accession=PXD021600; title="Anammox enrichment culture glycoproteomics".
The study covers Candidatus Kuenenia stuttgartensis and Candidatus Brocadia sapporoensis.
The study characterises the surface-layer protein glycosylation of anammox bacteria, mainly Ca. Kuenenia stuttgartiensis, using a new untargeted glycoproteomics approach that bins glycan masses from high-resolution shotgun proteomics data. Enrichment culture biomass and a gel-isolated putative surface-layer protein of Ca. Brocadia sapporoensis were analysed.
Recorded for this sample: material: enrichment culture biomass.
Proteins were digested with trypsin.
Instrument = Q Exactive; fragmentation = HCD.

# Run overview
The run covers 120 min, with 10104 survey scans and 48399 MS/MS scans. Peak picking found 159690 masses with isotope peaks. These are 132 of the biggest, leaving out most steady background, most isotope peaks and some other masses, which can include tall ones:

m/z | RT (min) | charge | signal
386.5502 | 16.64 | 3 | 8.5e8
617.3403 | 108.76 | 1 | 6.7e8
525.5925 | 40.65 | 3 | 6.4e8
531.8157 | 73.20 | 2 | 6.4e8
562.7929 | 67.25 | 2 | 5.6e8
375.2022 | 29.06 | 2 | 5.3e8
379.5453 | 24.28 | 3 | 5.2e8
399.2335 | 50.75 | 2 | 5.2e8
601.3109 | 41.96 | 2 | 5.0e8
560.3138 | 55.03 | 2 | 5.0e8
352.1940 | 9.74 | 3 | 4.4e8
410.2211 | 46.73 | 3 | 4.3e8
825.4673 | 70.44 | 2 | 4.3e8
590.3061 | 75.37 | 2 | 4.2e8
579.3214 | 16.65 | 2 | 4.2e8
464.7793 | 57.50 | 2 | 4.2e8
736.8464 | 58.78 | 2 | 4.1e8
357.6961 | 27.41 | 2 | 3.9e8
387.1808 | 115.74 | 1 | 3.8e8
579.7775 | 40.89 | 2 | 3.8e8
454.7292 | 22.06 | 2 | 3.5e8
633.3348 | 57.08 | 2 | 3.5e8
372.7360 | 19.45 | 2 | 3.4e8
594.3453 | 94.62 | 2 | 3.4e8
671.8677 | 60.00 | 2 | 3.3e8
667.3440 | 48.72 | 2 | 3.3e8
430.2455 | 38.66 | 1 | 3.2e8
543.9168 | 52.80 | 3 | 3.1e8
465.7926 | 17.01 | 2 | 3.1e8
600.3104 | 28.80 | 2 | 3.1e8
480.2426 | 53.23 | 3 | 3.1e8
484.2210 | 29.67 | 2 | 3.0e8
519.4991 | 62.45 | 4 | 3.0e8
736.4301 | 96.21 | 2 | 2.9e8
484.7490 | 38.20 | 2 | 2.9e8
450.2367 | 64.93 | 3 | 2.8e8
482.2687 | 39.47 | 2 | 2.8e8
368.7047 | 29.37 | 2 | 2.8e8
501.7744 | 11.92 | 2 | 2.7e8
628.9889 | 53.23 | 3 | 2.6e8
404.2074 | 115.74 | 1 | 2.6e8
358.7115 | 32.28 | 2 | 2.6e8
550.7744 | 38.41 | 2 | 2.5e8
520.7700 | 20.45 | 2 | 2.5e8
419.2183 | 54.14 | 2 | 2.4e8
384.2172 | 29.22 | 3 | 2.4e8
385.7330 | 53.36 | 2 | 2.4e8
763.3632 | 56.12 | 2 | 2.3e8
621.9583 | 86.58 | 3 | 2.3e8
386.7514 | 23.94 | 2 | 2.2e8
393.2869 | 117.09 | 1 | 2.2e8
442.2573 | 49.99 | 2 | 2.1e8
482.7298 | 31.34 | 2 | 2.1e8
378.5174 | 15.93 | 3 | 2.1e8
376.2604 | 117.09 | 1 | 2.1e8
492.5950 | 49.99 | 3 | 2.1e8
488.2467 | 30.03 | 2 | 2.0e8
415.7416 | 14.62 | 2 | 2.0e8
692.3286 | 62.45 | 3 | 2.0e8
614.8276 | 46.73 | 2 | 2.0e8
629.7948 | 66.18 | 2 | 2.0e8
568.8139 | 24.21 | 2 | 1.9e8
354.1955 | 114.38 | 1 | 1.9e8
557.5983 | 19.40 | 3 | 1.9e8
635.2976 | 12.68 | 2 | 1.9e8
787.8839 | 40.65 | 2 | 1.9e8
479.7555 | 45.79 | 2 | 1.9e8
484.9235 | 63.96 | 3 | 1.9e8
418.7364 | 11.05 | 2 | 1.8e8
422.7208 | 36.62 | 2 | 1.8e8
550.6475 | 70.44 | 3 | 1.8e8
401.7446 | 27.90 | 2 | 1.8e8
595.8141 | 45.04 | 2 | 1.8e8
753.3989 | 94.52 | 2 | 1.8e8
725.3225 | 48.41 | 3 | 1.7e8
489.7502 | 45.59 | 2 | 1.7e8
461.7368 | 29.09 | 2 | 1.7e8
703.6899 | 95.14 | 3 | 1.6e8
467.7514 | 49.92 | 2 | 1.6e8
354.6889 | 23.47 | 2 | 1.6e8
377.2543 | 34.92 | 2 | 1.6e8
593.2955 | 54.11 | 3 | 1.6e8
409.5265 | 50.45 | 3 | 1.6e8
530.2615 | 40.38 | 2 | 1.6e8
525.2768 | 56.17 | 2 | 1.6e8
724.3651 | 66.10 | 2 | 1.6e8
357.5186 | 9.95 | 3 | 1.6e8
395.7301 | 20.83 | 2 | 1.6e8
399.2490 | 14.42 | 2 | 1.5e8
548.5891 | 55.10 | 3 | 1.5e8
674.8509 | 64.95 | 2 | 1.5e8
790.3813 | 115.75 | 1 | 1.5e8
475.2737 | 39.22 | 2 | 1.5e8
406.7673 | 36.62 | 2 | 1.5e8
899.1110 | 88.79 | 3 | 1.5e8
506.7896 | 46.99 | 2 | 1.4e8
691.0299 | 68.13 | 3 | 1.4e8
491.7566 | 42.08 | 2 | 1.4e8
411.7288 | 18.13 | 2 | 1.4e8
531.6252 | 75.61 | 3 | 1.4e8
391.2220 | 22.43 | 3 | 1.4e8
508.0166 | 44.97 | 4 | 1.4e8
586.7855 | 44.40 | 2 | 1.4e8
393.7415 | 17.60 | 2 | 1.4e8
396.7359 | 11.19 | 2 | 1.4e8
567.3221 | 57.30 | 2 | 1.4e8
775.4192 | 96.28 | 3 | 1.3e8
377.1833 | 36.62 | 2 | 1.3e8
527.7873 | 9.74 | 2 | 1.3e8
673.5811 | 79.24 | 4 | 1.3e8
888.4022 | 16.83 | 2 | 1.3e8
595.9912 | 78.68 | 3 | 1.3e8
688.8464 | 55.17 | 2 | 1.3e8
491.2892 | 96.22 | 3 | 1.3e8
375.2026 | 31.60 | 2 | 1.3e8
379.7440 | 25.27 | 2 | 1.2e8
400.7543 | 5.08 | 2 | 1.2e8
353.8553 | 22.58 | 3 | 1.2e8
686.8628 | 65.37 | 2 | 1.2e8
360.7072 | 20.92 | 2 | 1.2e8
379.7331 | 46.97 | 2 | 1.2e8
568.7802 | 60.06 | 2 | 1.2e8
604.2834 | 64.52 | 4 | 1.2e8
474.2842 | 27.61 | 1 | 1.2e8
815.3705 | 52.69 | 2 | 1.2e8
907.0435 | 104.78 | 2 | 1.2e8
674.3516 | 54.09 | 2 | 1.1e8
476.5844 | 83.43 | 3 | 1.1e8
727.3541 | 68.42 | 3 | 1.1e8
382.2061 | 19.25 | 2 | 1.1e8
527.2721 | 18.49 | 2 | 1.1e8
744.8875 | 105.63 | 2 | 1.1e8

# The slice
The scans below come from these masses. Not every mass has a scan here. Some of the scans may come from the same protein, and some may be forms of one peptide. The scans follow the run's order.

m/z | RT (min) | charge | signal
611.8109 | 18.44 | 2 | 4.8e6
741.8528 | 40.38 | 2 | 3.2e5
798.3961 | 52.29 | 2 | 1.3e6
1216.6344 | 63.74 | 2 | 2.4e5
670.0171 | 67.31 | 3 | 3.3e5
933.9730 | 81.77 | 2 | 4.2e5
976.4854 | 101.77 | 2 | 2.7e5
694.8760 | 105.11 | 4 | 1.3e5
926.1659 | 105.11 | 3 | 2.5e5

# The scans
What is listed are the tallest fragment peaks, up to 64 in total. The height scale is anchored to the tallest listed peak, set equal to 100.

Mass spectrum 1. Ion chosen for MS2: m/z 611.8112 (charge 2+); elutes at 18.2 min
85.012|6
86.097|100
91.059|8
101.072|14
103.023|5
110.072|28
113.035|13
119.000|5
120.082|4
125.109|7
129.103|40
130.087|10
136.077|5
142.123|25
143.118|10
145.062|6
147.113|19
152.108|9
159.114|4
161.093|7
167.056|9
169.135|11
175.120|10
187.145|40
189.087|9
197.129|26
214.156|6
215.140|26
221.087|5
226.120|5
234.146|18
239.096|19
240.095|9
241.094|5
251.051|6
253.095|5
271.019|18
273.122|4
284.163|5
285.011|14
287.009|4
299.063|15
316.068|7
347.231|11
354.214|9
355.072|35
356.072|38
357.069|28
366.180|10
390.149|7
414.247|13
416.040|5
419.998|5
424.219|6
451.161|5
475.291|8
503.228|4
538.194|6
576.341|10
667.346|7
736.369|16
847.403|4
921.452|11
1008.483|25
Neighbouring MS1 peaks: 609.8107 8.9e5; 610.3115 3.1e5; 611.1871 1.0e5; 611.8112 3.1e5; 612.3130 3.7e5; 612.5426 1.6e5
Assigned peaks: 147.113: y1, 234.146: y2, 347.231: y3, 475.291: y4, 576.341: y5, 736.369: y6, 921.452: y8, 1008.483: y9, 215.140: b2, 129.103: y1-H2O, 130.087: y1-NH3, 847.403: y7-NH3, 197.129: b2-H2O, 284.163: b3-H2O, 187.145: a2, 273.122: int(SGQ), 390.149: int(QC[Carbamidomethyl]T), 503.228: int(C[Carbamidomethyl]TQL), 86.097: imm L/I, 101.072: imm Q
Suggested sequence: LTSGQC[Carbamidomethyl]TQLSK
Chance of being right: 99%

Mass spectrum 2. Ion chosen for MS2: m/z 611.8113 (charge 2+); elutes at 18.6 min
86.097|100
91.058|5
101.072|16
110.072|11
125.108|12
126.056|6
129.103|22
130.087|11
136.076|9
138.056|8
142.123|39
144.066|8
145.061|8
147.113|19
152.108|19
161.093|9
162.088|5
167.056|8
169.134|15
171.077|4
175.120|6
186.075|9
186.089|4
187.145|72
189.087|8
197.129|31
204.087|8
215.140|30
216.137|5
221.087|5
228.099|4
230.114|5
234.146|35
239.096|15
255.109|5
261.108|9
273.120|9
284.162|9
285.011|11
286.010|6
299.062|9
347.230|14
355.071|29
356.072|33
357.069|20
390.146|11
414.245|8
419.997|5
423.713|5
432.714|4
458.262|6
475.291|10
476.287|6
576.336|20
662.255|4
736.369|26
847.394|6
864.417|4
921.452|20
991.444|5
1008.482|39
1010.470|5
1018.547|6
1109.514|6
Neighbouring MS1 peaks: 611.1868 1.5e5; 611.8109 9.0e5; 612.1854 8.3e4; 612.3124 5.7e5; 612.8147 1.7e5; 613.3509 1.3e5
Same precursor as scan 1 and at about the same time. Recurring here: that scan's y1, y2, y3, y4, y5, y6, y8 and y9.
Assigned peaks: 147.113: y1, 234.146: y2, 347.230: y3, 475.291: y4, 576.336: y5, 736.369: y6, 432.714: y7^2, 921.452: y8, 1008.482: y9, 215.140: b2, 129.103: y1-H2O, 130.087: y1-NH3, 216.137: y2-H2O, 458.262: y4-NH3, 847.394: y7-NH3, 423.713: y7-H2O^2, 991.444: y9-NH3, 197.129: b2-H2O, 284.162: b3-H2O, 187.145: a2, 145.061: int(SG), 161.093: int(TS-CO), 171.077: int(TS-H2O), 186.089: int(GQ), 189.087: int(TS), 230.114: int(TQ), 255.109: int(SGQ-H2O), 273.120: int(SGQ), 390.146: int(QC[Carbamidomethyl]T), 86.097: imm L/I, 101.072: imm Q
Suggested sequence: LTSGQC[Carbamidomethyl]TQLSK
Chance of being right: 99%

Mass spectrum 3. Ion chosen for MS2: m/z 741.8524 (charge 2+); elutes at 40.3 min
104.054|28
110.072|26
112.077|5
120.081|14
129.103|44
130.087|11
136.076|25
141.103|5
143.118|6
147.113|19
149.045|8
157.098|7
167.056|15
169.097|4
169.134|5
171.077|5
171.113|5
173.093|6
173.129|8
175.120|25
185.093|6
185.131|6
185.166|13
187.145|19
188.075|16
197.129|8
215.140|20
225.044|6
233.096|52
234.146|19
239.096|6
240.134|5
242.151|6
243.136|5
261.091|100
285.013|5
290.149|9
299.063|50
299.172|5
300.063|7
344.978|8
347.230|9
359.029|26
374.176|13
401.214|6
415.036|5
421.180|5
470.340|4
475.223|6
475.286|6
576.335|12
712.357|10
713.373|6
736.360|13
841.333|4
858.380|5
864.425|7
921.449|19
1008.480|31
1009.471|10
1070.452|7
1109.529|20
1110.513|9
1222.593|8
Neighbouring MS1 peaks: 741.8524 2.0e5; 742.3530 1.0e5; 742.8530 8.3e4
Compared with scan 2, this peptide measures about 260.08 Da heavier. Recurring here: scan 2's y1, y2, y3, y4, y5, y6, y8 and y9. Moved by the same mass: scan 2's b2 to 475.223 (b4 here).
Assigned peaks: 147.113: y1, 234.146: y2, 347.230: y3, 475.286: y4, 576.335: y5, 736.360: y6, 864.425: y7, 921.449: y8, 1008.480: y9, 1109.529: y10, 261.091: b2, 374.176: b3, 475.223: b4, 129.103: y1-H2O, 130.087: y1-NH3, 233.096: a2, 187.145: int(LT-CO), 197.129: int(LT-H2O), 215.140: int(LT), 242.151: int(QL), 243.136: int(EL), 104.054: imm M
Suggested sequence: MELTSGQC[Carbamidomethyl]TQLSK
Chance of being right: 99%

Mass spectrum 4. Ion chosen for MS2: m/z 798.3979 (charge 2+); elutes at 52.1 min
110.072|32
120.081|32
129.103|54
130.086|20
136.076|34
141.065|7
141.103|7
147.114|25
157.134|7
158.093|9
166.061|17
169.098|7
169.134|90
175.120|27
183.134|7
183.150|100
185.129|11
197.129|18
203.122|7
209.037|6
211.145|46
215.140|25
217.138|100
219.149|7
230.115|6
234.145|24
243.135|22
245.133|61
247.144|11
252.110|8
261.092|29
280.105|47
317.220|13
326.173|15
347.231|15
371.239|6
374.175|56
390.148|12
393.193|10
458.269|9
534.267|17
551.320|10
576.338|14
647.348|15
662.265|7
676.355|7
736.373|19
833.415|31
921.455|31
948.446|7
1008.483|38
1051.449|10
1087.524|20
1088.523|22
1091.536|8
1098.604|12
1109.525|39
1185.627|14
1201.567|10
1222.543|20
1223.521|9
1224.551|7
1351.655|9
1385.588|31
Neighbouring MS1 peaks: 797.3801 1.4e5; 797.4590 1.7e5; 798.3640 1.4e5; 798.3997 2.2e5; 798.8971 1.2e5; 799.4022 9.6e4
Relative to scan 3, the neutral mass is about 113.09 Da heavier. The peaks in common include scan 3's y1, y2, y3, y5, y6, y8, y9 and y10. Moved by the same mass: scan 3's b2 to 374.175 (b3 here).
Assigned peaks: 147.114: y1, 234.145: y2, 347.231: y3, 576.338: y5, 736.373: y6, 921.455: y8, 1008.483: y9, 1109.525: y10, 1351.655: y12, 245.133: b2, 374.175: b3, 129.103: y1-H2O, 130.086: y1-NH3, 458.269: y4-NH3, 217.138: a2, 390.148: int(QC[Carbamidomethyl]T)
Suggested sequence: LMELTSGQC[Carbamidomethyl]TQLSK
Chance of being right: 99%

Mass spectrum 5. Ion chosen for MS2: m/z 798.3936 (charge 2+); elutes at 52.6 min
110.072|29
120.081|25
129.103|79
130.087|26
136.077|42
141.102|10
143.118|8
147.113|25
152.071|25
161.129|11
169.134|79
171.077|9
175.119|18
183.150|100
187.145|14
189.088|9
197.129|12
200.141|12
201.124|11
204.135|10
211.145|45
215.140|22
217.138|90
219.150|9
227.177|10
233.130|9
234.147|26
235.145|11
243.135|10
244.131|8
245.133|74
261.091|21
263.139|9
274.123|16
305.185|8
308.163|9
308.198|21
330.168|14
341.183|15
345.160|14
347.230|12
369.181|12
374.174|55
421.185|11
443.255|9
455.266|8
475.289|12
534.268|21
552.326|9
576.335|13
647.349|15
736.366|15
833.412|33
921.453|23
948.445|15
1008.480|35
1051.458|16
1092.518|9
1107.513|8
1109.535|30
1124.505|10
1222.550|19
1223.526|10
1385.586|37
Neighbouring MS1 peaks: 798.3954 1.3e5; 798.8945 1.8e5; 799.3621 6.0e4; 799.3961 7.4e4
The same precursor as scan 4 and at about the same time. Recurring here: that scan's y1, y2, y3, y5, y6, y8, y9 and y10.
Assigned peaks: 147.113: y1, 234.147: y2, 347.230: y3, 475.289: y4, 576.335: y5, 736.366: y6, 921.453: y8, 1008.480: y9, 1109.535: y10, 245.133: b2, 374.174: b3, 129.103: y1-H2O, 130.087: y1-NH3, 1092.518: y10-NH3, 217.138: a2
Suggested sequence: LMELTSGQC[Carbamidomethyl]TQLSK
Chance of being right: 99%

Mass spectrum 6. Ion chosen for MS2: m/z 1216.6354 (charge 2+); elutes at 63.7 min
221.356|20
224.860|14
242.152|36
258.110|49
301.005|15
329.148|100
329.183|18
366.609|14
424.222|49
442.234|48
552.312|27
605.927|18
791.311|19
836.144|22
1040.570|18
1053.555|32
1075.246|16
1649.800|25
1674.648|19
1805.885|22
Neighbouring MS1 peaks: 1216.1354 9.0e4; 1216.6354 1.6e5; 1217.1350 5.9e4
Assigned peaks: 424.222: y3, 552.312: y4, 1053.555: y9, 1649.800: y14, 1805.885: y16, 258.110: b3, 329.148: b4, 442.234: b5, 242.152: int(LAG)
Suggested sequence: DAAAILAGVKESHDSISVDKNYK isolated at M+1
Chance of being right: 90%

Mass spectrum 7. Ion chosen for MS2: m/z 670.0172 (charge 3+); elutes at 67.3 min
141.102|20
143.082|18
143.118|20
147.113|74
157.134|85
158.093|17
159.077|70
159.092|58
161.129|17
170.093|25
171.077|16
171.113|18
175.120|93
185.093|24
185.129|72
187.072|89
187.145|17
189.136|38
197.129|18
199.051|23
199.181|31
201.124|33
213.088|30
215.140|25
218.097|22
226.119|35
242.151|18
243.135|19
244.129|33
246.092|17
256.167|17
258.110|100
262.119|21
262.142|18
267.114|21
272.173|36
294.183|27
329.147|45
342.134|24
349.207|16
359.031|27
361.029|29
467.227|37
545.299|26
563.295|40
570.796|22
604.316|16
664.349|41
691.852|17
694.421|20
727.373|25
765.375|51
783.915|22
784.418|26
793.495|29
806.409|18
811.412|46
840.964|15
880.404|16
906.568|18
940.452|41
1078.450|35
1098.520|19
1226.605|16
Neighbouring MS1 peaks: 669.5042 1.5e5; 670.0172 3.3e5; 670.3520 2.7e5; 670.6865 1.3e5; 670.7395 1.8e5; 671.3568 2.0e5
Assigned peaks: 147.113: y1, 244.129: y2, 1098.520: y10, 1226.605: y11, 691.852: y13^2, 727.373: y14^2, 783.915: y15^2, 187.072: b2, 258.110: b3, 329.147: b4, 226.119: y2-H2O, 159.077: a2, 664.349: parent-NH3^3, 242.151: int(LAG), 256.167: int(AAI), 784.418: y15^2 M+1
Suggested sequence: DAAAILAGVKESHDSISVD[Dehydrated]K
Chance of being right: 40%
Also possible: DAAAILAGVKESHD[Dehydrated]SISVDK (30%); DAAAILAGVKE[Dehydrated]SHDSISVDK (5%)
Same sequence; the site is what is uncertain.

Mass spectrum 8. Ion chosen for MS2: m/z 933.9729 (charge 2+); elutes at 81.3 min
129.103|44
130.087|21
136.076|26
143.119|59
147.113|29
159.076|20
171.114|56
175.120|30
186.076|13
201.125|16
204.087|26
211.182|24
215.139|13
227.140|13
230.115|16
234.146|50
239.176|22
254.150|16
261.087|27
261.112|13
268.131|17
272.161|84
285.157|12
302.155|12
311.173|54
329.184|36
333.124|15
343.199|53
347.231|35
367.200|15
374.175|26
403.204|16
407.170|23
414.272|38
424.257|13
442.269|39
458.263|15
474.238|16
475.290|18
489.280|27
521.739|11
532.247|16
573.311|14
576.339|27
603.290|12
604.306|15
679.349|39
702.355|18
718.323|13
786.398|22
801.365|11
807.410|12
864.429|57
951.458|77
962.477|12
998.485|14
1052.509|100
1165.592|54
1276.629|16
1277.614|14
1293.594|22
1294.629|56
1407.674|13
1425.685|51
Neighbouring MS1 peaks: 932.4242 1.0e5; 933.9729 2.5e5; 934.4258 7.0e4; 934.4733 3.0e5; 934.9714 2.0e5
Compared with scan 4, the neutral mass is about 271.15 Da heavier. The peaks in common include that scan's y1, y2, y3 and y5.
Assigned peaks: 147.113: y1, 234.146: y2, 347.231: y3, 475.290: y4, 576.339: y5, 679.349: y6, 807.410: y7, 864.429: y8, 951.458: y9, 1052.509: y10, 1165.592: y11, 1294.629: y12, 1425.685: y13, 171.114: b2, 272.161: b3, 329.184: b4, 442.269: b5, 573.311: b6, 702.355: b7, 129.103: y1-H2O, 130.087: y1-NH3, 458.263: y4-NH3, 1276.629: y12-H2O, 1277.614: y12-NH3, 1407.674: y13-H2O, 254.150: b3-H2O, 311.173: b4-H2O, 424.257: b5-H2O, 143.119: a2, 414.272: a5, 159.076: int(TG), 201.125: int(VT), 215.139: int(LT), 230.115: int(TQ), 302.155: int(GLM), 333.124: int(QCT), 343.199: int(TQL), 374.175: int(LME), 403.204: int(TGLM)
Suggested sequence: AVTGLMELTSGQCTQLSK
Chance of being right: 99%

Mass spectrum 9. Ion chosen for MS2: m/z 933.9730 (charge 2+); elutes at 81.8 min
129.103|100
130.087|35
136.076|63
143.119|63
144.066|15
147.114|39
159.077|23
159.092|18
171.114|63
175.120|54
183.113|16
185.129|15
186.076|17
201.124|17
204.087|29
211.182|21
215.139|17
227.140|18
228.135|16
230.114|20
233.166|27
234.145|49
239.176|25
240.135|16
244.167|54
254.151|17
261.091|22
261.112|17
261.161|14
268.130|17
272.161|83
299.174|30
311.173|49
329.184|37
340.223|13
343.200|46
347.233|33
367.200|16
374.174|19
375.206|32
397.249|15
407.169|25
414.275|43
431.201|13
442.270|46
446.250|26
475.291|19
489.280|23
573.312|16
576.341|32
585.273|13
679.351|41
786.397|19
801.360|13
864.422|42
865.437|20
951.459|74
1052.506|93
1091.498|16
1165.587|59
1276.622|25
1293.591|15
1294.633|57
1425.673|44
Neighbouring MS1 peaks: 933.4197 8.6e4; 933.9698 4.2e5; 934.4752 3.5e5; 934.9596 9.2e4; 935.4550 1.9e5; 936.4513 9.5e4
The same precursor as scan 8 and at about the same time. Recurring here: scan 8's y5, y6, y8, y9, y10, y11, y12 and y13.
Assigned peaks: 147.114: y1, 234.145: y2, 347.233: y3, 475.291: y4, 576.341: y5, 679.351: y6, 864.422: y8, 951.459: y9, 1052.506: y10, 1165.587: y11, 1294.633: y12, 1425.673: y13, 171.114: b2, 272.161: b3, 329.184: b4, 442.270: b5, 573.312: b6, 129.103: y1-H2O, 130.087: y1-NH3, 1276.622: y12-H2O, 254.151: b3-H2O, 311.173: b4-H2O, 143.119: a2, 244.167: a3, 414.275: a5, 159.077: int(TG), 183.113: int(VT-H2O), 201.124: int(VT), 215.139: int(LT), 230.114: int(TQ), 261.091: int(ME), 343.200: int(TQL), 374.174: int(LME), 431.201: int(GLME)
Suggested sequence: AVTGLMELTSGQCTQLSK
Chance of being right: 99%

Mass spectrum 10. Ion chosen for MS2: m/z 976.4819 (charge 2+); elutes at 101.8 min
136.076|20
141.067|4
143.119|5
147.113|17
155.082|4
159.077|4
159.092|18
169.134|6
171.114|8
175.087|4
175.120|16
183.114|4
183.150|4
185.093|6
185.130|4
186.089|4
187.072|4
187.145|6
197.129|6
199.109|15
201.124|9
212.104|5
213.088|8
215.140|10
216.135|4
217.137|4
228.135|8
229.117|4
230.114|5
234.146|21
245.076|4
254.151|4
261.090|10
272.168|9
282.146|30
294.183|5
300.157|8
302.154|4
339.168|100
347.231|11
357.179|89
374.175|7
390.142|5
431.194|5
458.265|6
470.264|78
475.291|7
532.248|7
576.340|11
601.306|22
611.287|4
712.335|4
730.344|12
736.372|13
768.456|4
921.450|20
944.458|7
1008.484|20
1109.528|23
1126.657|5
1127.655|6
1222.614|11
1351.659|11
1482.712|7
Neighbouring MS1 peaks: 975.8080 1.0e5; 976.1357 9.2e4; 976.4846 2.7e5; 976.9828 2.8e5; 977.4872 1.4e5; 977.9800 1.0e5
Against scan 9, the neutral mass is about 85.02 Da heavier. The peaks in common include that scan's y1, y2, y3, y4 and y5. Shifted by that mass: that scan's b3 to 357.179 (b4 here).
Assigned peaks: 147.113: y1, 234.146: y2, 347.231: y3, 475.291: y4, 576.340: y5, 736.372: y6, 921.450: y8, 1008.484: y9, 1109.528: y10, 1222.614: y11, 1351.659: y12, 1482.712: y13, 199.109: b2, 300.157: b3, 357.179: b4, 470.264: b5, 601.306: b6, 730.344: b7, 216.135: y2-H2O, 458.265: y4-NH3, 282.146: b3-H2O, 339.168: b4-H2O, 712.335: b7-H2O, 171.114: a2, 141.067: int(TG-H2O), 159.077: int(TG), 183.114: int(VT-H2O), 186.089: int(GQ), 187.145: int(LT-CO), 197.129: int(LT-H2O), 201.124: int(VT), 212.104: int(TQ-H2O), 215.140: int(LT), 230.114: int(TQ), 261.090: int(ME), 302.154: int(GLM), 374.175: int(LME)
Suggested sequence: [Formyl]-AVTGLMELTSGQC[Carbamidomethyl]TQLSK
Chance of being right: 90%

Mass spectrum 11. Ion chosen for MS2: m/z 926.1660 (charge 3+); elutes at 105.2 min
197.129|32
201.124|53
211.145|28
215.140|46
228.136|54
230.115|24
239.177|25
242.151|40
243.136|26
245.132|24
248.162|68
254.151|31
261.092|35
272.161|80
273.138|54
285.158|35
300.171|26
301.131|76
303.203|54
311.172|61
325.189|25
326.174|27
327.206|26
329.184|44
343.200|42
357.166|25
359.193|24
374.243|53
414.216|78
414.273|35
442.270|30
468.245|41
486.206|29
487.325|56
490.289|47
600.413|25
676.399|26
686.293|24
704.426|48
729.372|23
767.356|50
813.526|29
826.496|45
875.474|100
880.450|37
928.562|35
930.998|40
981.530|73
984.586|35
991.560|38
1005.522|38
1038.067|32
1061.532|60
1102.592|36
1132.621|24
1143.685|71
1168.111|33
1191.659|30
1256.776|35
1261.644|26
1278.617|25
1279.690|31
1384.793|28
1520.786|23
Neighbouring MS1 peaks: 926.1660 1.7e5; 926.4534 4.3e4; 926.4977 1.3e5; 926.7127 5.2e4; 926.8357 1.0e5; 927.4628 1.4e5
Against scan 9, the neutral mass is about 909.54 Da heavier. Recurring here: scan 9's b3, b4 and b5. Moved by the same mass: scan 9's y2 to 1143.685 (y12 here), y3 to 1256.776 (y13 here).
Assigned peaks: 303.203: y3, 374.243: y4, 487.325: y5, 600.413: y6, 813.526: y9, 928.562: y10, 1143.685: y12, 1256.776: y13, 930.998: y19^2, 981.530: y20^2, 1038.067: y21^2, 1102.592: y22^2, 1168.111: y23^2, 272.161: b3, 329.184: b4, 442.270: b5, 254.151: b3-H2O, 311.172: b4-H2O, 414.273: a5, 228.136: int(AGV), 242.151: int(LAG), 325.189: int(TQL-H2O), 327.206: int(AAAI), 343.200: int(TQL), 359.193: int(LTSG)
Suggested sequence: AVTGLMELTSGQCTQLSKDAAAILAGVK
Chance of being right: 99%

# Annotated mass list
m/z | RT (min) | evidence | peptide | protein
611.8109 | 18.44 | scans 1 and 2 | LTSGQC[Carbamidomethyl]TQLSK | naxL
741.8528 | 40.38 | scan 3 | MELTSGQC[Carbamidomethyl]TQLSK | naxL
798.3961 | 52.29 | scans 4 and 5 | LMELTSGQC[Carbamidomethyl]TQLSK | naxL
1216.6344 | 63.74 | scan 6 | DAAAILAGVKESHDSISVDKNYK isolated at M+1 | naxL
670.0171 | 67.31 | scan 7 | DAAAILAGVKESHDSISVD[Dehydrated]K (only a guess) | naxL, if the peptide is right
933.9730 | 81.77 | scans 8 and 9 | AVTGLMELTSGQCTQLSK | naxL
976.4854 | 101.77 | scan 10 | [Formyl]-AVTGLMELTSGQC[Carbamidomethyl]TQLSK | naxL
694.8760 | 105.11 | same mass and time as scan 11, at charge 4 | AVTGLMELTSGQCTQLSKDAAAILAGVK | naxL
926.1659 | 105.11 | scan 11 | AVTGLMELTSGQCTQLSKDAAAILAGVK | naxL

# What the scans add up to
- Scans 1, 2, 3, 4, 5, 6, 8, 9, 10 and 11: 6 peptides of Small soluble cyt c (naxL, Q1Q7P4, Kuenenia stuttgartiensis). These scans cover residues 44-84 of its 135 residues. Scan 7 may belong here too.